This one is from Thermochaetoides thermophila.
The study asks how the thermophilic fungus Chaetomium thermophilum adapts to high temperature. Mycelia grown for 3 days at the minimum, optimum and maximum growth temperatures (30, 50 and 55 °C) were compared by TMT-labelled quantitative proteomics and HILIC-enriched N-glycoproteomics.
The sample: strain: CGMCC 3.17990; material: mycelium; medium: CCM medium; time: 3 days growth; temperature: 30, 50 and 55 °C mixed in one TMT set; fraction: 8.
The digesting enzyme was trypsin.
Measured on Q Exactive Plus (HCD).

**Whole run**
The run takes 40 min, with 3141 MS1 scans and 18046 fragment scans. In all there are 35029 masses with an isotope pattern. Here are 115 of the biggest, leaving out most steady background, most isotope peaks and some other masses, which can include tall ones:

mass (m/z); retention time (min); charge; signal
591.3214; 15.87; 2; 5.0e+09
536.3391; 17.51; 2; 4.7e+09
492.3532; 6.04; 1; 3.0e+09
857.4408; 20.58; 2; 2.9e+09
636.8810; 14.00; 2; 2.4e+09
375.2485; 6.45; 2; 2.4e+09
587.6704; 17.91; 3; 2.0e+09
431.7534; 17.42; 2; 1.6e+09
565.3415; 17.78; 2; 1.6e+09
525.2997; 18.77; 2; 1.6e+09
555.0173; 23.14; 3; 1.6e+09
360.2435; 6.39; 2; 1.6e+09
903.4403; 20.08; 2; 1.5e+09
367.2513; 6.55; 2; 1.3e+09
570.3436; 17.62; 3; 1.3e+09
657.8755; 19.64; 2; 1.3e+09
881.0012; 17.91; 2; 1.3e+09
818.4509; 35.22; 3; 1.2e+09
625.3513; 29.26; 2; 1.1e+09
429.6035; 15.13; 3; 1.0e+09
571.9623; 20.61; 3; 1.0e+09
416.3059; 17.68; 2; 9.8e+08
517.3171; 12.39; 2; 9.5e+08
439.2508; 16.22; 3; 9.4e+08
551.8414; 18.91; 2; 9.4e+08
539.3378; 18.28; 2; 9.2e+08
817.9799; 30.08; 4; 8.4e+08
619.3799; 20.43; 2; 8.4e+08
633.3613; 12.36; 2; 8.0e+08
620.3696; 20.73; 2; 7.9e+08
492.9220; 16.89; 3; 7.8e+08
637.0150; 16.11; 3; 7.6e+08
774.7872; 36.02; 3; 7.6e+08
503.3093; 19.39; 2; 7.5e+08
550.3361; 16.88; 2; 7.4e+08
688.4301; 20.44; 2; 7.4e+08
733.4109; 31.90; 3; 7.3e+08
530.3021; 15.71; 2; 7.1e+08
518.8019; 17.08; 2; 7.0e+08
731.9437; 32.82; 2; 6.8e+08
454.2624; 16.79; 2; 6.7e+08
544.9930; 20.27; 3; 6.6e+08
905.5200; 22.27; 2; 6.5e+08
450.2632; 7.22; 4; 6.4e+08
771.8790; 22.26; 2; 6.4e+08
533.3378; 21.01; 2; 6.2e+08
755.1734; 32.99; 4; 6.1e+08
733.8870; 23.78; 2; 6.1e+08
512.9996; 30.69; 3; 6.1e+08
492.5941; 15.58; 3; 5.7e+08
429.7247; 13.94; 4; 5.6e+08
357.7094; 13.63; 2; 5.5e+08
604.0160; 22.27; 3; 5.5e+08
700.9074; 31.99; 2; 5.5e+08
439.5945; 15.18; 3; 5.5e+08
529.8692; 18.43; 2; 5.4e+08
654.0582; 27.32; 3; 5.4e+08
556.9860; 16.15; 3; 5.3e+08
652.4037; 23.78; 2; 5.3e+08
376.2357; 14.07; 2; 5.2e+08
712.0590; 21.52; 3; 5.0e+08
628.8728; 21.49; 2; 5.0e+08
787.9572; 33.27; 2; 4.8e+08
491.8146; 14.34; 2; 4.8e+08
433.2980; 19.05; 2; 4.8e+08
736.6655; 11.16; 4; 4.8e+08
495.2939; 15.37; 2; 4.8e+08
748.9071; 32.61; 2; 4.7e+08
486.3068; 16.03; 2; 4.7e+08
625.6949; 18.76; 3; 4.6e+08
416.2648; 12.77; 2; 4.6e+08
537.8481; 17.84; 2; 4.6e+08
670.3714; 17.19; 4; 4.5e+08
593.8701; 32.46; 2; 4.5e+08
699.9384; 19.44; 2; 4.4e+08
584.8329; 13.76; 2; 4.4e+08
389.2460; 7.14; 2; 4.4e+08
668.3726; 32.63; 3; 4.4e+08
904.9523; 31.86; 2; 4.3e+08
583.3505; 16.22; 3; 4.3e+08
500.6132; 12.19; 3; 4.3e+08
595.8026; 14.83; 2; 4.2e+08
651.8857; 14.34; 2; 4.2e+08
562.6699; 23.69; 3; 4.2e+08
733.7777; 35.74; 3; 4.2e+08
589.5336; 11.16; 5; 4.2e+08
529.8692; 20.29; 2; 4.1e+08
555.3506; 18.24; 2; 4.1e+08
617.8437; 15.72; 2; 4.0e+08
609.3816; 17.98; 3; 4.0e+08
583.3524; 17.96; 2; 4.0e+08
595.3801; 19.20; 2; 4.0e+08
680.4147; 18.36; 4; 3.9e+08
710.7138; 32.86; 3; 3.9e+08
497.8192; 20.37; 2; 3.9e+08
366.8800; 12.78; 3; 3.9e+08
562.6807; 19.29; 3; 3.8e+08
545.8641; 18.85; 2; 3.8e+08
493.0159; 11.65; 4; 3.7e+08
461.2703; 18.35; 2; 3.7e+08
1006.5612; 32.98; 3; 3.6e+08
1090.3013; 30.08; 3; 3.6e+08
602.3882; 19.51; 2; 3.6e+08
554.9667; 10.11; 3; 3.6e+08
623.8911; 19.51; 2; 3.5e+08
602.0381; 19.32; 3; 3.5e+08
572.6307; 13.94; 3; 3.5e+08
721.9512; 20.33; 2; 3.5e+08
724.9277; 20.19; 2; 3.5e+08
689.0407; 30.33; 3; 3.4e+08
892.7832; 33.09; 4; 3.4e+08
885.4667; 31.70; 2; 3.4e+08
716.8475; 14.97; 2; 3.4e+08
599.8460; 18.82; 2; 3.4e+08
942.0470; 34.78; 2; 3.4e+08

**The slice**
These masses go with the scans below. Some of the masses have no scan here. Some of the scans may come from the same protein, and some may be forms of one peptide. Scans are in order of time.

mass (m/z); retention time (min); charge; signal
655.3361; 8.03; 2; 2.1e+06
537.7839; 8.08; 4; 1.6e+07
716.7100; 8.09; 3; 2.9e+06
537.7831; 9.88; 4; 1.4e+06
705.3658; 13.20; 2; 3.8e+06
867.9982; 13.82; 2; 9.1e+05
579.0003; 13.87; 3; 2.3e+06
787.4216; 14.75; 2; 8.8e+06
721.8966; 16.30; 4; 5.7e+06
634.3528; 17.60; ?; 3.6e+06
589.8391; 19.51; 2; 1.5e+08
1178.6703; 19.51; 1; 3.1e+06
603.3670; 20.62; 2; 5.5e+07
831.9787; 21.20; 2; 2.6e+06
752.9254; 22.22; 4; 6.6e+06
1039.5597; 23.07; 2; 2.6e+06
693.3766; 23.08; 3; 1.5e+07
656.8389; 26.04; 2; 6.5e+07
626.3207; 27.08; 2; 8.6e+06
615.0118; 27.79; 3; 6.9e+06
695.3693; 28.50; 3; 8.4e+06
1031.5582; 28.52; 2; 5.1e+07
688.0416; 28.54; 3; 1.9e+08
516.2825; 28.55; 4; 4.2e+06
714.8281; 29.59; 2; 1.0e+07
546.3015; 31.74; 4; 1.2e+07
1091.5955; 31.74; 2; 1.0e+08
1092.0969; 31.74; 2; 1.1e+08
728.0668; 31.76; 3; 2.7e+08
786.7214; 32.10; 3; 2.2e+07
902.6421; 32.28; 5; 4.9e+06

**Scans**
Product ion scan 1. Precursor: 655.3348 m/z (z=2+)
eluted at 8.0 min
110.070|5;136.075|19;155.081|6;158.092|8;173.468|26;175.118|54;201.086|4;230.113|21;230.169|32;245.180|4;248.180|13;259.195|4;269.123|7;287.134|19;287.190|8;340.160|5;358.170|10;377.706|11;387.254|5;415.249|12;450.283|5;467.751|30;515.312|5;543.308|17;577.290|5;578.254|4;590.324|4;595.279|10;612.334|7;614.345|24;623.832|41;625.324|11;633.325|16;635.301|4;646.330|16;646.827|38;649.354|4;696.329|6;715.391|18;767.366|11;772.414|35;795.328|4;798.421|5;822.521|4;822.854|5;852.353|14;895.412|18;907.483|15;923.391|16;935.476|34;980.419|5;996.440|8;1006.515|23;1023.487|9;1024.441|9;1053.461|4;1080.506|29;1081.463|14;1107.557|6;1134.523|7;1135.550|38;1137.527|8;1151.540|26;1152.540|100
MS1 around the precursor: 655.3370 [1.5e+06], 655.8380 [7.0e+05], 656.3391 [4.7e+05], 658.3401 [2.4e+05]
Possible identities: {"(tmt)-GQQATGYAER": 0.99}
From: alpha-1,2-Mannosidase (CTHT_0042150, G0SAG1, Chaetomium thermophilum)
Matched peaks: 136.075 (imm. Y) | 158.092 (y1-NH3) | 175.118 (y1) | 201.086 (int. AE) | 230.113 (int. ATG) | 230.169 (intact tag) | 259.195 (a1) | 287.134 (y2-NH3) | 287.190 (b1) | 358.170 (y3-NH3) | 387.254 (a2) | 415.249 (b2) | 515.312 (a3) | 543.308 (b3) | 578.254 (y5-NH3) | 595.279 (y5) | 614.345 (b4) | 646.330 (precursor-H2O^2) | 646.827 (precursor-NH3^2) | 696.329 (y6) | 715.391 (b5) | 767.366 (y7) | 772.414 (b6) | 907.483 (a7) | 935.476 (b7) | 1006.515 (b8) | 1023.487 (y9) | 1107.557 (a9) | 1135.550 (b9)

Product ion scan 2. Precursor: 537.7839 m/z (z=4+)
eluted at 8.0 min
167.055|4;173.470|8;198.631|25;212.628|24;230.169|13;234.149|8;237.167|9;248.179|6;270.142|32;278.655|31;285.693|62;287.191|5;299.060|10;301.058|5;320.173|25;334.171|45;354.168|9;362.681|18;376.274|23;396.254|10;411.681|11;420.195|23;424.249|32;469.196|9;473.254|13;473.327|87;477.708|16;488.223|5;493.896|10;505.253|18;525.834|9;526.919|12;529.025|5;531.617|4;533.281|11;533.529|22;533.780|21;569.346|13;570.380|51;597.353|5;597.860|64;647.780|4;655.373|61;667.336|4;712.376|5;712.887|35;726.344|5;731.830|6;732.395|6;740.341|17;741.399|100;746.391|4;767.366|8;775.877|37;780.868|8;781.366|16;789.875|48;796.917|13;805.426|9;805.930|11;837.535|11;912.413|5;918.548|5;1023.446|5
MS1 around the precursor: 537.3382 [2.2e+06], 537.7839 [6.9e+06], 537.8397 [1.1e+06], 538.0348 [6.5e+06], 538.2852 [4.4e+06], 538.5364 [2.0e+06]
Possible identities: {"(tmt)-GHDQGDDGSGRPAVPPK(tmt)": 0.99}
From: Protein kinase C-like (CTHT_0037100, G0S7P8, Chaetomium thermophilum)
Matched peaks: 212.628 (b2^2) | 230.169 (intact tag) | 237.167 (y2^2) | 270.142 (b3^2) | 285.693 (y3^2) | 287.191 (b1) | 334.171 (b4^2) | 354.168 (b5-NH3^2) | 362.681 (b5^2) | 376.274 (y1) | 396.254 (a2) | 411.681 (b6-NH3^2) | 420.195 (b6^2) | 424.249 (b2) | 469.196 (b7-NH3^2) | 473.327 (y2) | 477.708 (b7^2) | 493.896 (b13^3) | 525.834 (y8^2) | 526.919 (b14^3) | 533.281 (precursor-H2O^4) | 533.529 (precursor-NH3^4) | 533.780 (precursor-NH3^4+i) | 569.346 (y9^2) | 570.380 (y3) | 597.860 (y10^2) | 647.780 (b11-NH3^2) | 655.373 (y11^2) | 667.336 (b4) | 712.887 (y12^2) | 731.830 (b13-NH3^2) | 732.395 (y13-H2O^2) | 740.341 (b13^2) | 741.399 (y13^2) | 780.868 (b14-H2O^2) | 781.366 (b14-NH3^2) | 789.875 (b14^2) | 796.917 (y14-NH3^2) | 805.426 (y14^2) | 805.930 (y14^2+i) | 837.535 (y6)

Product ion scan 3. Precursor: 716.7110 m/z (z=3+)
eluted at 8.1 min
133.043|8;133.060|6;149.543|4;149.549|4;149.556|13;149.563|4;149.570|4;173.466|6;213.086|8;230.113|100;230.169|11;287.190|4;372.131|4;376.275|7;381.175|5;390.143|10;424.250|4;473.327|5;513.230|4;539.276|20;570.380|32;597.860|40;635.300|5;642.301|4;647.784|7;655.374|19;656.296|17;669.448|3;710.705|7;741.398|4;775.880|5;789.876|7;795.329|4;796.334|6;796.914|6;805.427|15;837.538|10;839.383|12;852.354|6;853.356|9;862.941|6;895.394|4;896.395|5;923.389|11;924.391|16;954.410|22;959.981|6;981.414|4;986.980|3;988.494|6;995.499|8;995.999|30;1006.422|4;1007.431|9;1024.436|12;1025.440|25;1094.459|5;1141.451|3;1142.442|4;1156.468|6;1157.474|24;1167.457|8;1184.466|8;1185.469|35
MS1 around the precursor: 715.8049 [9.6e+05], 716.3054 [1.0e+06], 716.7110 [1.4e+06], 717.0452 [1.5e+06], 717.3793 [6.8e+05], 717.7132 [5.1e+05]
The same neutral mass as scan 2, in a different charge state and at about the same time. Shared peaks include that scan's y1, y2, y3, y6, y10^2, y11^2, y13^2 and y14^2.
Possible identities: {"(tmt)-GHDQGDDGSGRPAVPPK(tmt)": 0.99}
From: Protein kinase C-like (CTHT_0037100, G0S7P8, Chaetomium thermophilum)
Matched peaks: 230.169 (intact tag) | 287.190 (b1) | 376.275 (y1) | 424.250 (b2) | 473.327 (y2) | 539.276 (b3) | 570.380 (y3) | 597.860 (y10^2) | 647.784 (b11-NH3^2) | 655.374 (y11^2) | 656.296 (b11^2) | 669.448 (y4) | 710.705 (precursor-H2O^3) | 741.398 (y13^2) | 789.876 (b14^2) | 796.914 (y14-NH3^2) | 805.427 (y14^2) | 837.538 (y6) | 839.383 (b6) | 862.941 (y15^2) | 954.410 (b7)

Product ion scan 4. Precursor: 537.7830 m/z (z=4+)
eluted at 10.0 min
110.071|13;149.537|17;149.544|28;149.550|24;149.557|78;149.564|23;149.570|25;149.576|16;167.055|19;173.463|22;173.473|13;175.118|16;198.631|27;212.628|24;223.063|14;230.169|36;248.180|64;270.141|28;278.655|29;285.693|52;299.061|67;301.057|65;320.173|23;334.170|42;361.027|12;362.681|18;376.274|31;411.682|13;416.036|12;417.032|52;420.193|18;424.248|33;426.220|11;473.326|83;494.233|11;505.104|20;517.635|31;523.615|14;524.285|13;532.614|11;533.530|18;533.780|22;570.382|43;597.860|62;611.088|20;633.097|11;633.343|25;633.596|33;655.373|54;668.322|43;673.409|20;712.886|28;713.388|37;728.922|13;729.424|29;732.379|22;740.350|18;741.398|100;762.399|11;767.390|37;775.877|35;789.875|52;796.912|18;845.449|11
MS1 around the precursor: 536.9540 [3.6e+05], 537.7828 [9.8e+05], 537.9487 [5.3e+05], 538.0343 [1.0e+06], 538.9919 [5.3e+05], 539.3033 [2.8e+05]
Same precursor as scan 2, but 2 min later. Shared peaks include scan 2's y1, y2, y3, y3^2, y10^2, y11^2, y12^2 and y13^2.
Possible identities: {"(tmt)-GHDQGDDGSGRPAVPPK(tmt)": 0.99}
From: Protein kinase C-like (CTHT_0037100, G0S7P8, Chaetomium thermophilum)
Matched peaks: 110.071 (imm. H) | 212.628 (b2^2) | 230.169 (intact tag) | 270.141 (b3^2) | 285.693 (y3^2) | 334.170 (b4^2) | 362.681 (b5^2) | 376.274 (y1) | 411.682 (b6-NH3^2) | 420.193 (b6^2) | 424.248 (b2) | 473.326 (y2) | 533.530 (precursor-NH3^4) | 533.780 (precursor-NH3^4+i) | 570.382 (y3) | 597.860 (y10^2) | 655.373 (y11^2) | 712.886 (y12^2) | 713.388 (y12^2+i) | 741.398 (y13^2) | 789.875 (b14^2) | 796.912 (y14-NH3^2)

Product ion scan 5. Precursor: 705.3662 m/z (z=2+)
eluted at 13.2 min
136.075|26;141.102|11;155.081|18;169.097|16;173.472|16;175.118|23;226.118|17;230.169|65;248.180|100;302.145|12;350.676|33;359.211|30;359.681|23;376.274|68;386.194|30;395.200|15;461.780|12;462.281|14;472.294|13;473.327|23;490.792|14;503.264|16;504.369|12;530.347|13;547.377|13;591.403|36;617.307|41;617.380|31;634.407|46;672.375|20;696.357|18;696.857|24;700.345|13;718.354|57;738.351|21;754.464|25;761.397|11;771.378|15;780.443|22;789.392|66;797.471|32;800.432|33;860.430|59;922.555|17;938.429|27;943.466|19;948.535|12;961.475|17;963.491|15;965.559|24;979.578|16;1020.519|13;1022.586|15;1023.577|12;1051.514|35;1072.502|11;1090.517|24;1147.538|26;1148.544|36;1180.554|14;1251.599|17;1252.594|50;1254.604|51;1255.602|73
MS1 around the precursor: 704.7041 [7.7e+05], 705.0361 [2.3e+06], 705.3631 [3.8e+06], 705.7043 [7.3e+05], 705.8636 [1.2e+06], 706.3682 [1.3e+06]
Possible identities: {"(tmt)-EIAQ(deam)QYGAGSR": 0.98}
From: acetyl-CoA C-acetyltransferase (CTHT_0034340, G0S665, Chaetomium thermophilum)
Matched peaks: 136.075 (imm. Y) | 175.118 (y1) | 230.169 (intact tag) | 302.145 (y3-NH3) | 359.211 (b1) | 472.294 (b2) | 672.375 (b4) | 696.357 (precursor-H2O^2) | 696.857 (precursor-H2O^2+i) | 738.351 (y7) | 800.432 (b5) | 938.429 (y9) | 963.491 (b6) | 1020.519 (b7) | 1051.514 (y10)

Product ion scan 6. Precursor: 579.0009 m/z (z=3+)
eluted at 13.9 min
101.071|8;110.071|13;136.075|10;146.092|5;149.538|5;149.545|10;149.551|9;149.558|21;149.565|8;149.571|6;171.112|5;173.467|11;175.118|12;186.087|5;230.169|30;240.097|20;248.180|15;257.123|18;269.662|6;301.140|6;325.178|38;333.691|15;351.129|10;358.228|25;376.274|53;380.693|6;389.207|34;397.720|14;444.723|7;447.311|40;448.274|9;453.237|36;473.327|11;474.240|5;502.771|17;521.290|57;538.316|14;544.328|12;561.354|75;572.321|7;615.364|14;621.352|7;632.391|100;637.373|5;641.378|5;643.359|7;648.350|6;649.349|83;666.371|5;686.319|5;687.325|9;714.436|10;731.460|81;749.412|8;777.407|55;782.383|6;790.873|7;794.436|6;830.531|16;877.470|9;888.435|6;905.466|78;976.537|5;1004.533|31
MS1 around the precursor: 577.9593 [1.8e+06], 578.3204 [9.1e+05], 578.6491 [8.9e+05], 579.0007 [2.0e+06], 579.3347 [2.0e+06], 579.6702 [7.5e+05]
Possible identities: {"(tmt)-QYQQQVVANAK(tmt)": 0.99}
From: Serine hydroxymethyltransferase (CTHT_0016310, G0S282, Chaetomium thermophilum)
Matched peaks: 101.071 (imm. Q) | 136.075 (imm. Y) | 171.112 (int. VA) | 186.087 (int. AN) | 230.169 (intact tag) | 257.123 (int. QQ) | 358.228 (b1) | 376.274 (y1) | 447.311 (y2) | 521.290 (b2) | 544.328 (y3-NH3) | 561.354 (y3) | 615.364 (y4-NH3) | 621.352 (a3) | 632.391 (y4) | 649.349 (b3) | 714.436 (y5-NH3) | 731.460 (y5) | 749.412 (a4) | 777.407 (b4) | 830.531 (y6) | 877.470 (a5) | 888.435 (b5-NH3) | 905.466 (b5) | 976.537 (a6) | 1004.533 (b6)

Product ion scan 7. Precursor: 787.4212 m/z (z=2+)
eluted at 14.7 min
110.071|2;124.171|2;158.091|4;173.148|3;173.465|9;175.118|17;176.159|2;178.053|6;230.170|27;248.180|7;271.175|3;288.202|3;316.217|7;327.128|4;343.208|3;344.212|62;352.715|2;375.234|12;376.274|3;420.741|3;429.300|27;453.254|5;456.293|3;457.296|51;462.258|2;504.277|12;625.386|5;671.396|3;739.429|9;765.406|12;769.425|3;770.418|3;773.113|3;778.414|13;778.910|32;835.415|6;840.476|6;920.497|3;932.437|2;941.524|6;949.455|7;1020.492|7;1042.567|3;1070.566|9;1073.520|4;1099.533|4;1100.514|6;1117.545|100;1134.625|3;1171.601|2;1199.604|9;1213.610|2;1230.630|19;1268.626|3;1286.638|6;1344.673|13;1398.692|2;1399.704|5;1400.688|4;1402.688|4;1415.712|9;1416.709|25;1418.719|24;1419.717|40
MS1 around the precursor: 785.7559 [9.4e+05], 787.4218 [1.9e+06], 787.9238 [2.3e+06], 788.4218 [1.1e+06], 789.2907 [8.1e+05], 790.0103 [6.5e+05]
Possible identities: {"(tmt)-NLPANTTEESLR": 0.99}
From: Putative RNA binding protein (CTHT_0014730, G0S1T3, Chaetomium thermophilum)
Matched peaks: 158.091 (y1-NH3) | 175.118 (y1) | 230.170 (intact tag) | 271.175 (y2-NH3) | 288.202 (y2) | 316.217 (a1) | 344.212 (b1) | 375.234 (y3) | 429.300 (a2) | 457.296 (b2) | 504.277 (y4) | 625.386 (b4) | 739.429 (b5) | 778.414 (precursor-H2O^2) | 778.910 (precursor-NH3^2) | 835.415 (y7) | 840.476 (b6) | 932.437 (y8-NH3) | 941.524 (b7) | 949.455 (y8) | 1020.492 (y9) | 1042.567 (a8) | 1070.566 (b8) | 1099.533 (y10-H2O) | 1100.514 (y10-NH3) | 1117.545 (y10) | 1199.604 (b9) | 1213.610 (y11-NH3) | 1230.630 (y11) | 1268.626 (b10-H2O) | 1286.638 (b10)

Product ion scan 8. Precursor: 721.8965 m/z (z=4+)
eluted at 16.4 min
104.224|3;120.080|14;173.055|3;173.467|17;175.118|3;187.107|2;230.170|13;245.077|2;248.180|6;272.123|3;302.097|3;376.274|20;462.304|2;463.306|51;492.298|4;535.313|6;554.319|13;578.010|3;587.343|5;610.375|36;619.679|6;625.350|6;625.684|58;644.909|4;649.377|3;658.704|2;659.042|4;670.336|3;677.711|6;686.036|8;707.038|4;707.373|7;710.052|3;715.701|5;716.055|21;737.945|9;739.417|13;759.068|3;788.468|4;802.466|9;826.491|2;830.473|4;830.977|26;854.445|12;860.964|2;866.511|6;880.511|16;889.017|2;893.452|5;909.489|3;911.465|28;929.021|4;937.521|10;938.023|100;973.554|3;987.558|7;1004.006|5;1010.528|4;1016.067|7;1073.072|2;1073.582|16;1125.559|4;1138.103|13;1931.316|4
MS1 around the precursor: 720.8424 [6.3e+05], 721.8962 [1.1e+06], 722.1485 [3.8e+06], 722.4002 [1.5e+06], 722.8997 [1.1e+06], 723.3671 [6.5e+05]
Possible identities: {"(tmt)-K(tmt)K(tmt)TNEGEEGVDVGDEFSK(tmt)": 0.99}
From: Large ribosomal subunit protein mL54 (CTHT_0060210, G0SEZ2, Chaetomium thermophilum)
Matched peaks: 120.080 (imm. F) | 173.055 (int. GD) | 230.170 (intact tag) | 245.077 (int. DE) | 272.123 (int. GVD) | 302.097 (int. GDE) | 376.274 (y1) | 463.306 (y2) | 492.298 (b7^3) | 535.313 (b8^3) | 554.319 (b9^3) | 587.343 (b10^3) | 610.375 (y3) | 625.684 (b11^3) | 644.909 (b5^2) | 658.704 (b12^3) | 659.042 (b12^3+i) | 677.711 (b13^3) | 716.055 (b14^3) | 737.945 (b7^2) | 739.417 (y4) | 759.068 (b15^3) | 802.466 (b8^2) | 830.977 (b9^2) | 854.445 (y5) | 880.511 (b10^2) | 893.452 (y6-H2O) | 911.465 (y6) | 929.021 (b11-H2O^2) | 938.023 (b11^2) | 987.558 (b12^2) | 1010.528 (y7) | 1016.067 (b13^2) | 1073.582 (b14^2) | 1125.559 (y8) | 1138.103 (b15^2)

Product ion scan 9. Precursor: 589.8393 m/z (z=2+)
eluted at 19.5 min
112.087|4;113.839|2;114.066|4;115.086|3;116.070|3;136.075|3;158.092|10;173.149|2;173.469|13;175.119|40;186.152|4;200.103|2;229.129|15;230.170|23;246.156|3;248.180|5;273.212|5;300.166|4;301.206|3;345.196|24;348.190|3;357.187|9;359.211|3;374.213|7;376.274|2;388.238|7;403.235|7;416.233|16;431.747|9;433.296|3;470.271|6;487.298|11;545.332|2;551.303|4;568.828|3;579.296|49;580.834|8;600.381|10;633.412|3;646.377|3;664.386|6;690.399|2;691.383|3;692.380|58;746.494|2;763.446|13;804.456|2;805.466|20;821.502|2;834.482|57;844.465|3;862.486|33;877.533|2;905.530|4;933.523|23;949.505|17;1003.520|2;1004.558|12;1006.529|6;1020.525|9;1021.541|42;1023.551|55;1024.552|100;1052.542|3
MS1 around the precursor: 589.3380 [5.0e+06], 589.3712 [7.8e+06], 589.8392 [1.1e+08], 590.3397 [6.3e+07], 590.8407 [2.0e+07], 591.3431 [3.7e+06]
Possible identities: {"(tmt)-DAYILGAAR": 0.99}
From: acetyl-CoA C-acetyltransferase (CTHT_0034340, G0S665, Chaetomium thermophilum)
Matched peaks: 112.087 (imm. R-NH3) | 136.075 (imm. Y) | 158.092 (y1-NH3) | 175.119 (y1) | 200.103 (int. GAA) | 229.129 (y2-NH3) | 230.170 (intact tag) | 246.156 (y2) | 300.166 (y3-NH3) | 345.196 (b1) | 348.190 (int. AYI) | 357.187 (y4-NH3) | 374.213 (y4) | 388.238 (a2) | 416.233 (b2) | 470.271 (y5-NH3) | 487.298 (y5) | 551.303 (a3) | 579.296 (b3) | 580.834 (precursor-H2O^2) | 600.381 (y6) | 664.386 (a4) | 692.380 (b4) | 763.446 (y7) | 805.466 (b5) | 834.482 (y8) | 862.486 (b6) | 905.530 (a7) | 933.523 (b7) | 1004.558 (b8)

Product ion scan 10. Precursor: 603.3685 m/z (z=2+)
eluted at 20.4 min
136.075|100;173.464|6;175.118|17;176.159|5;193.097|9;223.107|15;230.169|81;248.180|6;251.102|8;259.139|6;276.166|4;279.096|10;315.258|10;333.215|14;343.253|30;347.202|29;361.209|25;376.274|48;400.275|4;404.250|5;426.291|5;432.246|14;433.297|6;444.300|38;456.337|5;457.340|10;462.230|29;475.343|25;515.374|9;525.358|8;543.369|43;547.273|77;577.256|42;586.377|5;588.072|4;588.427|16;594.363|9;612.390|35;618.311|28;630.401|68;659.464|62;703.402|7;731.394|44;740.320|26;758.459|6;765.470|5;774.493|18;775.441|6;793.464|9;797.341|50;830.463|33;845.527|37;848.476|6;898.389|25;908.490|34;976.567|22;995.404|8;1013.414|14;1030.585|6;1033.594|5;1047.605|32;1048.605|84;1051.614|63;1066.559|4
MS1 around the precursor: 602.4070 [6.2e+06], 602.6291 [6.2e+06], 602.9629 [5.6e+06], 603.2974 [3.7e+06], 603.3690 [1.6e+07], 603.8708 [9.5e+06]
Possible identities: {"(tmt)-MADALVK(tmt)": 0.99}
From: YEATS domain-containing protein (CTHT_0026540, G0S6K5, Chaetomium thermophilum)
Matched peaks: 230.169 (intact tag) | 333.215 (a1) | 361.209 (b1) | 376.274 (y1) | 404.250 (a2) | 432.246 (b2) | 475.343 (y2) | 547.273 (b3) | 588.427 (y3) | 594.363 (precursor-H2O^2) | 618.311 (b4) | 659.464 (y4) | 703.402 (a5) | 731.394 (b5) | 774.493 (y5) | 830.463 (b6) | 845.527 (y6)

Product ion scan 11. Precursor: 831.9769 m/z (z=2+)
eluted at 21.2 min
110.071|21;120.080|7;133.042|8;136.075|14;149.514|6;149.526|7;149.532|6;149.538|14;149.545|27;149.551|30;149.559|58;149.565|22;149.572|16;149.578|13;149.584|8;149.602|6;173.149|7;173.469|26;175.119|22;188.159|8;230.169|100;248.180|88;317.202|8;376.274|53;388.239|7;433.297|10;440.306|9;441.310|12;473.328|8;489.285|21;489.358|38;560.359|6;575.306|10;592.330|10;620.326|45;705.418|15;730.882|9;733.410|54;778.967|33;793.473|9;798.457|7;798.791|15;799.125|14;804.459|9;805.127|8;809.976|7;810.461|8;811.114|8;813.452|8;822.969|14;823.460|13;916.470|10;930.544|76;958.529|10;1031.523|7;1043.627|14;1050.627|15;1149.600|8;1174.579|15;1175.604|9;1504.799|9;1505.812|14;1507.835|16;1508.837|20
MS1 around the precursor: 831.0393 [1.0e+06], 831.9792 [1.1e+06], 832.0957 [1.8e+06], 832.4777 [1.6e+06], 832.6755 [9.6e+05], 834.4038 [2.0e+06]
Possible identities: {"(tmt)-SATMLPQTDLK(tmt)": 0.99}
From: DNA mismatch repair protein msh2-like protein (CTHT_0016610, G0S2B1, Chaetomium thermophilum)
Matched peaks: 230.169 (intact tag) | 317.202 (b1) | 376.274 (y1) | 388.239 (b2) | 489.285 (b3) | 489.358 (y2) | 592.330 (a4) | 620.326 (b4) | 705.418 (a5) | 733.410 (b5) | 822.969 (precursor-H2O^2) | 823.460 (precursor-NH3^2) | 930.544 (y6) | 958.529 (b7) | 1043.627 (y7)

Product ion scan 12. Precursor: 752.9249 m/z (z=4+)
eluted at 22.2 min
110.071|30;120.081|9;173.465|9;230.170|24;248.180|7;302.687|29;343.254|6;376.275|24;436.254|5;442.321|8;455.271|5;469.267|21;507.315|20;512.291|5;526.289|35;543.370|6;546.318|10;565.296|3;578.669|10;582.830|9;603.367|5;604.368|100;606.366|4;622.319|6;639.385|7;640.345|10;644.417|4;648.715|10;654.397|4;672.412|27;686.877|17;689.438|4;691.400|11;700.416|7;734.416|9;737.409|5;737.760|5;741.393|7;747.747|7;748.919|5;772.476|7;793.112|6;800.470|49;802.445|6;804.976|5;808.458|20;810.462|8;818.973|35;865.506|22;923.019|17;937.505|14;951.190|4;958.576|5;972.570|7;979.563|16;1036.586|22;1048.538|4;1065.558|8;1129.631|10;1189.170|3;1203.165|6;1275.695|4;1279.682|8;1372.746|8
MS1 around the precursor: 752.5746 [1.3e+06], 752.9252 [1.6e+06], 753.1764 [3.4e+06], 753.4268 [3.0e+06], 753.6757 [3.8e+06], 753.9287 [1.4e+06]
Possible identities: {"(tmt)-IVTEQHNIDK(tmt)PPIQEGFPMK(tmt)": 0.99}
From: YEATS domain-containing protein (CTHT_0026540, G0S6K5, Chaetomium thermophilum)
Matched peaks: 110.071 (imm. H) | 120.081 (imm. F) | 230.170 (intact tag) | 302.687 (y3^2) | 343.254 (b1) | 376.275 (y1) | 436.254 (int. PPIQ) | 442.321 (b2) | 469.267 (b6^2) | 507.315 (y2) | 526.289 (b7^2) | 543.370 (b3) | 546.318 (b10^3) | 565.296 (int. PPIQE) | 578.669 (b11^3) | 582.830 (b8^2) | 604.368 (y3) | 622.319 (int. PPIQEG) | 640.345 (b9^2) | 644.417 (a4) | 648.715 (b13^3) | 654.397 (b4-H2O) | 672.412 (b4) | 686.877 (y10^2) | 691.400 (b14^3) | 700.416 (int. NIDK(tmt)) | 734.416 (b15^3) | 772.476 (a5) | 800.470 (b5) | 802.445 (b17^3) | 808.458 (y5) | 810.462 (b10-NH3^2) | 818.973 (b10^2) | 865.506 (y11^2) | 923.019 (y12^2) | 937.505 (y6) | 972.570 (b13^2) | 979.563 (y13^2) | 1048.538 (y7-NH3) | 1065.558 (y7) | 1129.631 (b16^2) | 1203.165 (b17^2) | 1275.695 (y9) | 1279.682 (b9) | 1372.746 (y10)

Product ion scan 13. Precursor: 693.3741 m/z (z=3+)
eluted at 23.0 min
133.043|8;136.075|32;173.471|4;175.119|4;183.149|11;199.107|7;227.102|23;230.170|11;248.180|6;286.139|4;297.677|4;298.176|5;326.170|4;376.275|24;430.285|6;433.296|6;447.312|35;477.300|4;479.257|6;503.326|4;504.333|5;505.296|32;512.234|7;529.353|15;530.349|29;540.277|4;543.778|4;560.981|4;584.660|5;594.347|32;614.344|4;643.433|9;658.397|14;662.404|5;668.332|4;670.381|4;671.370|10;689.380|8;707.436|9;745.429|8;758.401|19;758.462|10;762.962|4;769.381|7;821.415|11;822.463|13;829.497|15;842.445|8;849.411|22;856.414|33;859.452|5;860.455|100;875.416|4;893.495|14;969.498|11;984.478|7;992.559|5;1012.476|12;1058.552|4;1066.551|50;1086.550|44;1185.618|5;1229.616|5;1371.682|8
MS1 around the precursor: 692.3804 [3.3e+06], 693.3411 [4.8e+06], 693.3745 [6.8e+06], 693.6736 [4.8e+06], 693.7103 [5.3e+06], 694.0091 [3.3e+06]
Possible identities: {"(tmt)-SLVESDPEVADIM(ox)AK(tmt)": 0.99}
From: Serine hydroxymethyltransferase (CTHT_0016310, G0S282, Chaetomium thermophilum)
Matched peaks: 199.107 (int. PE-CO) | 227.102 (int. PE) | 230.170 (intact tag) | 286.139 (int. VAD) | 297.677 (y3^2) | 326.170 (int. PEV) | 376.275 (y1) | 430.285 (b2) | 447.312 (y2) | 512.234 (int. PEVAD) | 529.353 (b3) | 530.349 (y3-CH4SO) | 594.347 (y3) | 643.433 (y4-CH4SO) | 658.397 (b4) | 707.436 (y4) | 745.429 (b5) | 758.462 (y5-CH4SO) | 822.463 (y5) | 829.497 (y6-CH4SO) | 842.445 (b6-H2O) | 860.455 (b6) | 893.495 (y6) | 992.559 (y7) | 1058.552 (a8) | 1086.550 (b8) | 1185.618 (b9) | 1371.682 (b11)

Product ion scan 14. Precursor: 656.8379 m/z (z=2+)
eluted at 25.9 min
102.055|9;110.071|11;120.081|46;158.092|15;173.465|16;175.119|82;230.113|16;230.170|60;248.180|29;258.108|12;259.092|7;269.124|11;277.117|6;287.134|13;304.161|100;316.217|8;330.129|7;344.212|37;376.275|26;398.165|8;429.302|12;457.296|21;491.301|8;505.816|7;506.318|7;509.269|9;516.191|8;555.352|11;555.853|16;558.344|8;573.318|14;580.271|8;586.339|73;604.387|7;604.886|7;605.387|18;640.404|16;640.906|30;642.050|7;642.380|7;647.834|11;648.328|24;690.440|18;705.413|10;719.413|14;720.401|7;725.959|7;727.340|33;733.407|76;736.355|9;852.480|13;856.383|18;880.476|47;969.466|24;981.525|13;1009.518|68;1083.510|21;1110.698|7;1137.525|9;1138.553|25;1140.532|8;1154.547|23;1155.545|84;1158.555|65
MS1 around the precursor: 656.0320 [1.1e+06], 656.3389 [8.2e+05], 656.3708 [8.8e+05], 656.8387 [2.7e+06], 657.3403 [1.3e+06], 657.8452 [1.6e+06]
Possible identities: {"(tmt)-NLEFFEER": 0.99}
From: Protein kinase C-like (CTHT_0037100, G0S7P8, Chaetomium thermophilum)
Matched peaks: 102.055 (imm. E) | 120.081 (imm. F) | 158.092 (y1-NH3) | 175.119 (y1) | 230.170 (intact tag) | 259.092 (int. EE) | 277.117 (int. EF) | 287.134 (y2-NH3) | 304.161 (y2) | 316.217 (a1) | 344.212 (b1) | 429.302 (a2) | 457.296 (b2) | 558.344 (a3) | 580.271 (y4) | 586.339 (b3) | 647.834 (precursor-H2O^2) | 648.328 (precursor-NH3^2) | 705.413 (a4) | 727.340 (y5) | 733.407 (b4) | 852.480 (a5) | 856.383 (y6) | 880.476 (b5) | 969.466 (y7) | 981.525 (a6) | 1009.518 (b6) | 1138.553 (b7)

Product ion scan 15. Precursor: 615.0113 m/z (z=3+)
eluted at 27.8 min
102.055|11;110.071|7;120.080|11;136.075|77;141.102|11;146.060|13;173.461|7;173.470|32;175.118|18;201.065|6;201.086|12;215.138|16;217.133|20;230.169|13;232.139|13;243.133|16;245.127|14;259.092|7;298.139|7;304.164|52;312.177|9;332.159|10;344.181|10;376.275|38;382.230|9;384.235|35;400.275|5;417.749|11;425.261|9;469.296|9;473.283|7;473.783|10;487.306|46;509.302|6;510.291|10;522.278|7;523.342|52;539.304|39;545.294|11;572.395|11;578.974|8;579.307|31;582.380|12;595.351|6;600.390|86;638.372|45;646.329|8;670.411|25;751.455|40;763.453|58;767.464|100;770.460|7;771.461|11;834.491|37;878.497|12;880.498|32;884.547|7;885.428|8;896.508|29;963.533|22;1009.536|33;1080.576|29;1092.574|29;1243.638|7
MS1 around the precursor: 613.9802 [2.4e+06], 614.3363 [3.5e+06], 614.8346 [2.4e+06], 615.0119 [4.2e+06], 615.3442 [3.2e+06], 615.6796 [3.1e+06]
Possible identities: {"(tmt)-AVSIYAEELVNLHR": 0.99}
From: Geranylgeranyl pyrophosphate synthetase (GGPP synthetase)-like protein (CTHT_0051360, G0SDD1, Chaetomium thermophilum)
Matched peaks: 102.055 (imm. E) | 110.071 (imm. H) | 136.075 (imm. Y) | 175.118 (y1) | 201.086 (int. AE) | 215.138 (int. EL-CO) | 230.169 (intact tag) | 243.133 (int. EL) | 259.092 (int. EE) | 312.177 (y2) | 400.275 (b2) | 425.261 (y3) | 469.296 (b3-H2O) | 487.306 (b3) | 522.278 (y4-NH3) | 539.304 (y4) | 572.395 (a4) | 582.380 (b4-H2O) | 600.390 (b4) | 638.372 (y5) | 751.455 (y6) | 763.453 (b5) | 834.491 (b6) | 880.498 (y7) | 963.533 (b7) | 1009.536 (y8) | 1080.576 (y9) | 1092.574 (b8) | 1243.638 (y10)

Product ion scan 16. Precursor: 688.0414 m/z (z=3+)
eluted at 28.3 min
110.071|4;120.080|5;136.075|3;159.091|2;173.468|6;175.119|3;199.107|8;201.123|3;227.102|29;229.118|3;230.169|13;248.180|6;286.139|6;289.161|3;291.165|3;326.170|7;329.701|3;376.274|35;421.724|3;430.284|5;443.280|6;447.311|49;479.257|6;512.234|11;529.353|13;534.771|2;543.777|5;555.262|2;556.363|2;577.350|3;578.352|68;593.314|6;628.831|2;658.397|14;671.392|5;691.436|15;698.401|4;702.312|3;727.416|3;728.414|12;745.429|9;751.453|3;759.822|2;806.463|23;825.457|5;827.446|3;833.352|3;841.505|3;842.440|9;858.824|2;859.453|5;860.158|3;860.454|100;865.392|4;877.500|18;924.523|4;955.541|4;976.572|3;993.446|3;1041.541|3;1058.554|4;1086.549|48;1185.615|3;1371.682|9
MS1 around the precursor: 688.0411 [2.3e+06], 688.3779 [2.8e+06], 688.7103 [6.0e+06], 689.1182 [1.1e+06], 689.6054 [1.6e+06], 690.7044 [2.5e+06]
Against scan 13, this peptide measures about 16.00 Da lighter. Recurring here: that scan's b4, b5, b6, b8, b9, b11, y1 and y2. Moved by the same mass: that scan's y3 to 578.352, y4 to 691.436, y5 to 806.463, y6 to 877.500, y7 to 976.572.
Possible identities: {"(tmt)-SLVESDPEVADIMAK(tmt)": 0.99}
From: Serine hydroxymethyltransferase (CTHT_0016310, G0S282, Chaetomium thermophilum)
Matched peaks: 199.107 (int. PE-CO) | 201.123 (int. VE-CO) | 227.102 (int. PE) | 229.118 (int. VE) | 230.169 (intact tag) | 286.139 (int. VAD) | 326.170 (int. PEV) | 376.274 (y1) | 430.284 (b2) | 447.311 (y2) | 512.234 (int. PEVAD) | 529.353 (b3) | 578.352 (y3) | 658.397 (b4) | 691.436 (y4) | 727.416 (b5-H2O) | 745.429 (b5) | 806.463 (y5) | 842.440 (b6-H2O) | 860.454 (b6) | 877.500 (y6) | 976.572 (y7) | 1058.554 (a8) | 1086.549 (b8) | 1185.615 (b9) | 1371.682 (b11)

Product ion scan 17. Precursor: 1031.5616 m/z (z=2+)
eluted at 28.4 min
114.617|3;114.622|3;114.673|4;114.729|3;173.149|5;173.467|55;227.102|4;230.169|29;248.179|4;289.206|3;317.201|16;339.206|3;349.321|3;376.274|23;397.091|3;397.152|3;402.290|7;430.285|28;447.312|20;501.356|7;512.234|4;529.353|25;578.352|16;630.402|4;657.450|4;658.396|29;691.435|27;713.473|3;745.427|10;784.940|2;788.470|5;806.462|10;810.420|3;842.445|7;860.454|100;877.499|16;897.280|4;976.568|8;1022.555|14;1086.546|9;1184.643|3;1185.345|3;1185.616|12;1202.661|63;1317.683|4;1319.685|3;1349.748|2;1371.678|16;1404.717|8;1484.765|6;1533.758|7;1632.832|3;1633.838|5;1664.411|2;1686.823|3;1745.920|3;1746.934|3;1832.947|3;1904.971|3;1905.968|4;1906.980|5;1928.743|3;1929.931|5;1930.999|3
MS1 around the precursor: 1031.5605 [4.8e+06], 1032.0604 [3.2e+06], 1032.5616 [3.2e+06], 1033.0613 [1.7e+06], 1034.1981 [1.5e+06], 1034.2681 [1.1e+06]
Same neutral mass as scan 16, in a different charge state and at about the same time. Recurring here: that scan's b11, y1, y2, y3, y4, y5, y6 and y7.
Possible identities: {"(tmt)-SLVESDPEVADIMAK(tmt)": 0.99}
From: Serine hydroxymethyltransferase (CTHT_0016310, G0S282, Chaetomium thermophilum)
Matched peaks: 227.102 (int. PE) | 230.169 (intact tag) | 289.206 (a1) | 317.201 (b1) | 376.274 (y1) | 402.290 (a2) | 430.285 (b2) | 447.312 (y2) | 501.356 (a3) | 512.234 (int. PEVAD) | 529.353 (b3) | 578.352 (y3) | 630.402 (a4) | 658.396 (b4) | 691.435 (y4) | 745.427 (b5) | 806.462 (y5) | 842.445 (b6-H2O) | 860.454 (b6) | 877.499 (y6) | 976.568 (y7) | 1022.555 (precursor-H2O^2) | 1086.546 (b8) | 1184.643 (y9-H2O) | 1185.616 (b9) | 1202.661 (y9) | 1317.683 (y10) | 1371.678 (b11) | 1404.717 (y11) | 1484.765 (b12) | 1533.758 (y12) | 1632.832 (y13) | 1633.838 (y13+i) | 1745.920 (y14) | 1746.934 (y14+i)

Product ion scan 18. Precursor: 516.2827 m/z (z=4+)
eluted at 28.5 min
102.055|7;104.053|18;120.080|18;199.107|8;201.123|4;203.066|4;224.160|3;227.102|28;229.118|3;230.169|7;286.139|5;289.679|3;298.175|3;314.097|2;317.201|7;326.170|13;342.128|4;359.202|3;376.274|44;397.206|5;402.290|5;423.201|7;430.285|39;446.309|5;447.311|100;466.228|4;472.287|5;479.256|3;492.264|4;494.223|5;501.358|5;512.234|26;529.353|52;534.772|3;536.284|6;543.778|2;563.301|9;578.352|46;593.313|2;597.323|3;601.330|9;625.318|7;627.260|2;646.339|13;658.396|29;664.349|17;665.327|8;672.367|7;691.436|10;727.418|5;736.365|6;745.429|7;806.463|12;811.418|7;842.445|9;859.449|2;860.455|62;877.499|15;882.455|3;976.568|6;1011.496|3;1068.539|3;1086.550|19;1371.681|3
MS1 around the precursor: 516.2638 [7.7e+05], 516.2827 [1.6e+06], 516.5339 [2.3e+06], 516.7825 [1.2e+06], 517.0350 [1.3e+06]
Same neutral mass as scan 16, at another charge and at about the same time. The peaks in common include scan 16's b11, y1, y2, y3, y4, y5, y6 and y7.
Possible identities: {"(tmt)-SLVESDPEVADIMAK(tmt)": 0.99}
From: Serine hydroxymethyltransferase (CTHT_0016310, G0S282, Chaetomium thermophilum)
Matched peaks: 102.055 (imm. E) | 104.053 (imm. M) | 199.107 (int. PE-CO) | 201.123 (int. VE-CO) | 203.066 (int. SD) | 224.160 (y2^2) | 227.102 (int. PE) | 229.118 (int. VE) | 230.169 (intact tag) | 286.139 (int. VAD) | 289.679 (y3^2) | 317.201 (b1) | 326.170 (int. PEV) | 342.128 (int. DPE) | 376.274 (y1) | 397.206 (int. PEVA) | 402.290 (a2) | 430.285 (b2) | 447.311 (y2) | 501.358 (a3) | 512.234 (int. PEVAD) | 529.353 (b3) | 578.352 (y3) | 625.318 (int. PEVADI) | 658.396 (b4) | 691.436 (y4) | 727.418 (b5-H2O) | 745.429 (b5) | 806.463 (y5) | 842.445 (b6-H2O) | 860.455 (b6) | 877.499 (y6) | 976.568 (y7) | 1068.539 (b8-H2O) | 1086.550 (b8) | 1371.681 (b11)
Likely also present: (tmt)-DFATFAEITM(ox)R, 3+, precursor 516.26. Ions: 423.201 (y3) | 492.264 (b2) | 536.284 (y4) | 563.301 (b3) | 664.349 (b4) | 665.327 (y5) | 736.365 (y6) | 811.418 (b5) | 882.455 (b6) | 1011.496 (b7)

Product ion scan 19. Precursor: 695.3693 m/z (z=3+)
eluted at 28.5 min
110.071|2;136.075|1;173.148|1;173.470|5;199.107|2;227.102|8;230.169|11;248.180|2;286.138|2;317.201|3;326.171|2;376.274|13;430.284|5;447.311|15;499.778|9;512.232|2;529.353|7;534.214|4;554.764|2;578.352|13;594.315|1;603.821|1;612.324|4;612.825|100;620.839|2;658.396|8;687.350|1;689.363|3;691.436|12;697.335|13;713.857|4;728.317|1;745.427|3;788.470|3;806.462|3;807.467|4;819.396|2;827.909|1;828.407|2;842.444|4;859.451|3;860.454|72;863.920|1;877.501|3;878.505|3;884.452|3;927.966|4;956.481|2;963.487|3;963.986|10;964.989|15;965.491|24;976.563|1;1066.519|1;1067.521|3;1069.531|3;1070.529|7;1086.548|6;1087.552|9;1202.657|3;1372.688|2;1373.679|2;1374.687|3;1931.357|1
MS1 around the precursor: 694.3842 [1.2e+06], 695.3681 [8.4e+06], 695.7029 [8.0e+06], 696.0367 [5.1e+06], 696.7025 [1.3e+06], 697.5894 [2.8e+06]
Compared with scan 17, the neutral mass is about 21.98 Da heavier. Recurring here: scan 17's b6, y1, y2, y3, y4, y5, y6 and y7.
Possible identities: {"(tmt)-SLVESDPEVADIMAK(tmt) with a sodium ion in place of a proton (+21.982 Da) (unlocalised)": 0.90}
From: Serine hydroxymethyltransferase (CTHT_0016310, G0S282, Chaetomium thermophilum)
Matched peaks: 230.169 (intact tag) | 286.138 (int. VAD) | 317.201 (b1) | 376.274 (y1) | 430.284 (b2) | 447.311 (y2) | 529.353 (b3) | 534.214 (int. PE(na)VAD) | 578.352 (y3) | 603.821 (y9-H2O^2) | 612.825 (y9^2) | 658.396 (b4) | 689.363 (precursor-H2O^3) | 691.436 (y4) | 713.857 (y11^2) | 745.427 (b5) | 806.462 (y5) | 819.396 (y13-NH3^2) | 827.909 (y13^2) | 828.407 (y13^2+i) | 842.444 (b6-H2O) | 860.454 (b6) | 877.501 (y6) | 878.505 (y6+i) | 884.452 (y14^2) | 976.563 (y7)

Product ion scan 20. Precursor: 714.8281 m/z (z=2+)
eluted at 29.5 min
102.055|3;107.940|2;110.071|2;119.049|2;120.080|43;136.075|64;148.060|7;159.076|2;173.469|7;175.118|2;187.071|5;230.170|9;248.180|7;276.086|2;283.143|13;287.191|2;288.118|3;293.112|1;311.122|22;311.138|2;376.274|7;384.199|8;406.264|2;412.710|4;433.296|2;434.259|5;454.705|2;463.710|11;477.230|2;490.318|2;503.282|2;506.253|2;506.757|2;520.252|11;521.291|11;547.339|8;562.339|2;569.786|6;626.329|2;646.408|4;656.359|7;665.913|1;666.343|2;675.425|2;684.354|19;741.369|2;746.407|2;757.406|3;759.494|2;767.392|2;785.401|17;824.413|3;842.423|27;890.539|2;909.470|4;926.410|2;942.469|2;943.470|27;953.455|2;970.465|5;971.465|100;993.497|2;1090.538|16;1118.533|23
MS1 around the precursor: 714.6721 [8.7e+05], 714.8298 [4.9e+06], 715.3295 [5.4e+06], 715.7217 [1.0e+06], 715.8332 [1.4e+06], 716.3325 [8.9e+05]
Possible identities: {"(tmt)-GFSYTGEFYE": 0.99}
From: Protein kinase C-like (CTHT_0037100, G0S7P8, Chaetomium thermophilum)
Matched peaks: 102.055 (imm. E) | 120.080 (imm. F) | 136.075 (imm. Y) | 148.060 (y1) | 159.076 (int. TG) | 187.071 (int. GE) | 230.170 (intact tag) | 283.143 (int. FY-CO) | 287.191 (b1) | 288.118 (int. TGE) | 293.112 (y2-H2O) | 311.122 (y2) | 311.138 (int. FY) | 406.264 (a2) | 434.259 (b2) | 503.282 (b3-H2O) | 521.291 (b3) | 656.359 (a4) | 666.343 (b4-H2O) | 684.354 (b4) | 757.406 (a5) | 767.392 (b5-H2O) | 785.401 (b5) | 824.413 (b6-H2O) | 842.423 (b6) | 943.470 (a7) | 953.455 (b7-H2O) | 971.465 (b7) | 1090.538 (a8) | 1118.533 (b8)

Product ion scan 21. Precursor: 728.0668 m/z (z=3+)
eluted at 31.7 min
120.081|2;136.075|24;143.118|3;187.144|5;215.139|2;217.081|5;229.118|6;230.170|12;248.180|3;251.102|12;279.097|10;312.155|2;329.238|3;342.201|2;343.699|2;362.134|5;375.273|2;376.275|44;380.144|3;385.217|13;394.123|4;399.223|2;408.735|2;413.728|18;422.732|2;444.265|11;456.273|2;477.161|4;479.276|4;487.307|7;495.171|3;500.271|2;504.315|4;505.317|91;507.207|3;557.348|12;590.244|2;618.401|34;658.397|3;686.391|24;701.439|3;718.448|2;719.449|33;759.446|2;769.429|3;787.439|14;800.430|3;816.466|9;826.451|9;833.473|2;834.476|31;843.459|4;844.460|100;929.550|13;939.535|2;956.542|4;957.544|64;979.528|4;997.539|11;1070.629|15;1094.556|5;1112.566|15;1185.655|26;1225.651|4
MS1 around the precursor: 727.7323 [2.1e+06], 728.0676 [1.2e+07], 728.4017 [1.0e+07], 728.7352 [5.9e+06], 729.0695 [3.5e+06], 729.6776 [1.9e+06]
Possible identities: {"(tmt)-VDLETGIIDYDTLEK(tmt)": 0.99}
From: Serine hydroxymethyltransferase (CTHT_0016310, G0S282, Chaetomium thermophilum)
Matched peaks: 136.075 (imm. Y) | 187.144 (int. TL-CO) | 215.139 (int. TL) | 217.081 (int. DT) | 229.118 (int. DL) | 230.170 (intact tag) | 251.102 (int. DY-CO) | 279.097 (int. DY) | 329.238 (b1) | 342.201 (int. IID) | 362.134 (int. YDT-H2O) | 376.275 (y1) | 380.144 (int. YDT) | 394.123 (int. DYD) | 399.223 (int. GIID) | 408.735 (y5-H2O^2) | 444.265 (b2) | 487.307 (y2-H2O) | 495.171 (int. DYDT) | 505.317 (y2) | 507.207 (int. IDYD) | 557.348 (b3) | 618.401 (y3) | 658.397 (a4) | 686.391 (b4) | 701.439 (y4-H2O) | 719.449 (y4) | 759.446 (a5) | 769.429 (b5-H2O) | 787.439 (b5) | 816.466 (y5-H2O) | 826.451 (b6-H2O) | 834.476 (y5) | 844.460 (b6) | 929.550 (a7) | 939.535 (b7-H2O) | 957.544 (b7) | 979.528 (y6-H2O) | 997.539 (y6) | 1070.629 (b8) | 1094.556 (y7-H2O) | 1112.566 (y7) | 1185.655 (b9) | 1225.651 (y8)

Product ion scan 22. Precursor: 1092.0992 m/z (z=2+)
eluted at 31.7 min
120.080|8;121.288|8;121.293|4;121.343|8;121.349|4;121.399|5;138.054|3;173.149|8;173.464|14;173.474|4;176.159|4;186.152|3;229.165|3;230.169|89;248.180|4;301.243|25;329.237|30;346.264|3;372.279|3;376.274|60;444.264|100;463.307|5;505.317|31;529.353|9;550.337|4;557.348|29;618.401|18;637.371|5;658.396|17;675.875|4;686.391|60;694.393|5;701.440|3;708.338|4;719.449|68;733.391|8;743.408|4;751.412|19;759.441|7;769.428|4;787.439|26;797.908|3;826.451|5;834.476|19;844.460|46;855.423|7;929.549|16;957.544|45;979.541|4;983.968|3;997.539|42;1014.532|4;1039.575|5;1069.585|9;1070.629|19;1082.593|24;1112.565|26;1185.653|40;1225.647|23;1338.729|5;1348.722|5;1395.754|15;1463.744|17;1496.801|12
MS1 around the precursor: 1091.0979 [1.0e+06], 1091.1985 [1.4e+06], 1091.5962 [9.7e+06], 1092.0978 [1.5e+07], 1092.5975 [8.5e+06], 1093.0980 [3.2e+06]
Possible identities: {"(tmt)-VDLETGIIDYDTLEK(tmt) at M+1": 0.99}
From: Serine hydroxymethyltransferase (CTHT_0016310, G0S282, Chaetomium thermophilum)
Matched peaks: 230.169 (intact tag) | 301.243 (a1) | 329.237 (b1) | 376.274 (y1) | 444.264 (b2) | 505.317 (y2) | 529.353 (a3) | 557.348 (b3) | 618.401 (y3) | 658.396 (a4) | 686.391 (b4) | 701.440 (y4-H2O) | 719.449 (y4) | 759.441 (a5) | 769.428 (b5-H2O) | 787.439 (b5) | 826.451 (b6-H2O) | 834.476 (y5) | 844.460 (b6) | 929.549 (a7) | 957.544 (b7) | 997.539 (y6) | 1070.629 (b8) | 1082.593 (precursor-H2O^2) | 1112.565 (y7) | 1185.653 (b9) | 1225.647 (y8) | 1338.729 (y9) | 1348.722 (b10) | 1395.754 (y10) | 1463.744 (b11) | 1496.801 (y11)

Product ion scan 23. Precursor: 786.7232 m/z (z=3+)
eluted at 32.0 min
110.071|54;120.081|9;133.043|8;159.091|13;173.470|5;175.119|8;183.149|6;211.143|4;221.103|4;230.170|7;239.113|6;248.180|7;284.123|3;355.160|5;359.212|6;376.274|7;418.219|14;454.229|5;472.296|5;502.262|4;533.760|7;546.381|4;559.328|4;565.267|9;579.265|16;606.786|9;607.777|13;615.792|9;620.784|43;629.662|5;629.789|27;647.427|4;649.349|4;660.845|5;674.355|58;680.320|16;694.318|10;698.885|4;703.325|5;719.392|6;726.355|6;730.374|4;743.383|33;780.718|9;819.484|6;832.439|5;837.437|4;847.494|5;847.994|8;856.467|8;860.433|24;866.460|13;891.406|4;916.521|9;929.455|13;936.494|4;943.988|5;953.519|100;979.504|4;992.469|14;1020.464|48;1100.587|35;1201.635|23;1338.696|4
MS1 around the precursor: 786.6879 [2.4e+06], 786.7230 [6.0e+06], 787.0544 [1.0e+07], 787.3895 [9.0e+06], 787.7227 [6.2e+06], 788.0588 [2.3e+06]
Possible identities: {"(tmt)-EISDWC(cam)HTFPLPVEGWR": 0.99}
From: Serine hydroxymethyltransferase (CTHT_0016310, G0S282, Chaetomium thermophilum)
Matched peaks: 110.071 (imm. H) | 120.081 (imm. F) | 133.043 (imm. C(cam)) | 159.091 (imm. W) | 175.119 (y1) | 183.149 (int. PL-CO) | 211.143 (int. PL) | 221.103 (int. HT-H2O) | 230.170 (intact tag) | 239.113 (int. HT) | 359.212 (b1) | 418.219 (y3) | 472.296 (b2) | 559.328 (b3) | 579.265 (b7^2) | 620.784 (b8-H2O^2) | 629.789 (b8^2) | 660.845 (y11-H2O^2) | 674.355 (b4) | 694.318 (b9-H2O^2) | 703.325 (b9^2) | 726.355 (y6-NH3) | 743.383 (y6) | 780.718 (precursor-H2O^3) | 832.439 (a5) | 856.467 (y7) | 860.433 (b5) | 891.406 (y14-H2O^2) | 936.494 (y8-NH3) | 953.519 (y8) | 992.469 (a6) | 1020.464 (b6) | 1100.587 (y9) | 1201.635 (y10) | 1338.696 (y11)

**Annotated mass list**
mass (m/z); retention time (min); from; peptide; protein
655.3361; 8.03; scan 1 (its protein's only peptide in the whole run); (tmt)-GQQATGYAER; alpha-1,2-Mannosidase (G0SAG1) (rests on one peptide)
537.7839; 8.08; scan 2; (tmt)-GHDQGDDGSGRPAVPPK(tmt); Protein kinase C-like (G0S7P8)
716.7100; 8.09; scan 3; (tmt)-GHDQGDDGSGRPAVPPK(tmt); Protein kinase C-like (G0S7P8)
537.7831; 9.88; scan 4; (tmt)-GHDQGDDGSGRPAVPPK(tmt); Protein kinase C-like (G0S7P8)
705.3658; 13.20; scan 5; (tmt)-EIAQ(deam)QYGAGSR; acetyl-CoA C-acetyltransferase (G0S665)
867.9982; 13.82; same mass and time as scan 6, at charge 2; (tmt)-QYQQQVVANAK(tmt); Serine hydroxymethyltransferase (G0S282)
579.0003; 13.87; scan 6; (tmt)-QYQQQVVANAK(tmt); Serine hydroxymethyltransferase (G0S282)
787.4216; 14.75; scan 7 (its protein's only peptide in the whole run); (tmt)-NLPANTTEESLR; Putative RNA binding protein (G0S1T3) (rests on one peptide)
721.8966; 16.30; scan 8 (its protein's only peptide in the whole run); (tmt)-K(tmt)K(tmt)TNEGEEGVDVGDEFSK(tmt); Large ribosomal subunit protein mL54 (G0SEZ2) (rests on one peptide)
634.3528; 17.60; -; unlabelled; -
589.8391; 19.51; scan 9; (tmt)-DAYILGAAR; acetyl-CoA C-acetyltransferase (G0S665)
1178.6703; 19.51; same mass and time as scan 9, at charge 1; (tmt)-DAYILGAAR; acetyl-CoA C-acetyltransferase (G0S665)
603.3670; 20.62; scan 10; (tmt)-MADALVK(tmt); YEATS domain-containing protein (G0S6K5)
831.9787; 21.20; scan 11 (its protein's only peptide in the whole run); (tmt)-SATMLPQTDLK(tmt); DNA mismatch repair protein msh2-like protein (G0S2B1) (rests on one peptide)
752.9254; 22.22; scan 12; (tmt)-IVTEQHNIDK(tmt)PPIQEGFPMK(tmt); YEATS domain-containing protein (G0S6K5)
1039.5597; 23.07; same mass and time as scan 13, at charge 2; (tmt)-SLVESDPEVADIM(ox)AK(tmt); Serine hydroxymethyltransferase (G0S282)
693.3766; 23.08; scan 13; (tmt)-SLVESDPEVADIM(ox)AK(tmt); Serine hydroxymethyltransferase (G0S282)
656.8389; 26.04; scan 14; (tmt)-NLEFFEER; Protein kinase C-like (G0S7P8)
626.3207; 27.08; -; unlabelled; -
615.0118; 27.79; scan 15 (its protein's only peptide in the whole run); (tmt)-AVSIYAEELVNLHR; Geranylgeranyl pyrophosphate synthetase (GGPP synthetase)-like protein (G0SDD1) (rests on one peptide)
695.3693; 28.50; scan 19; (tmt)-SLVESDPEVADIMAK(tmt) + a sodium ion in place of a proton (+21.982 Da) (site open); Serine hydroxymethyltransferase (G0S282)
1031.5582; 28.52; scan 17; (tmt)-SLVESDPEVADIMAK(tmt); Serine hydroxymethyltransferase (G0S282)
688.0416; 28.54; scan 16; (tmt)-SLVESDPEVADIMAK(tmt); Serine hydroxymethyltransferase (G0S282)
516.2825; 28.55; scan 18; (tmt)-SLVESDPEVADIMAK(tmt); Serine hydroxymethyltransferase (G0S282)
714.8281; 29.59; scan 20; (tmt)-GFSYTGEFYE; Protein kinase C-like (G0S7P8)
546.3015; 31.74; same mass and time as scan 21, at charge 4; (tmt)-VDLETGIIDYDTLEK(tmt); Serine hydroxymethyltransferase (G0S282)
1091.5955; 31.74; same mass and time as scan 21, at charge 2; (tmt)-VDLETGIIDYDTLEK(tmt); Serine hydroxymethyltransferase (G0S282)
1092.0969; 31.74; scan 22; (tmt)-VDLETGIIDYDTLEK(tmt) at M+1; Serine hydroxymethyltransferase (G0S282)
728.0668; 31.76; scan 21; (tmt)-VDLETGIIDYDTLEK(tmt); Serine hydroxymethyltransferase (G0S282)
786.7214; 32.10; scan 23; (tmt)-EISDWC(cam)HTFPLPVEGWR; Serine hydroxymethyltransferase (G0S282)
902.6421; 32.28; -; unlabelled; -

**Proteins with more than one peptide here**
- Scans 2, 3, 4, 14 and 20: 3 peptides of Protein kinase C-like (CTHT_0037100, G0S7P8, Chaetomium thermophilum). These scans cover residues 50-57, 85-101 and 1138-1147 of its 1147 residues.
- Scans 5 and 9: 2 peptides of acetyl-CoA C-acetyltransferase (CTHT_0034340, G0S665, Chaetomium thermophilum). These scans cover residues 35-43 and 295-305 of its 428 residues.
- Scans 6, 13, 16, 17, 18, 19, 21, 22 and 23: 4 peptides of Serine hydroxymethyltransferase (CTHT_0016310, G0S282, Chaetomium thermophilum). These scans cover residues 24-38, 173-187, 325-335 and 466-482 of its 487 residues.
- Scans 10 and 12: 2 peptides of YEATS domain-containing protein (CTHT_0026540, G0S6K5, Chaetomium thermophilum). These scans cover residues 72-91 and 223-229 of its 288 residues.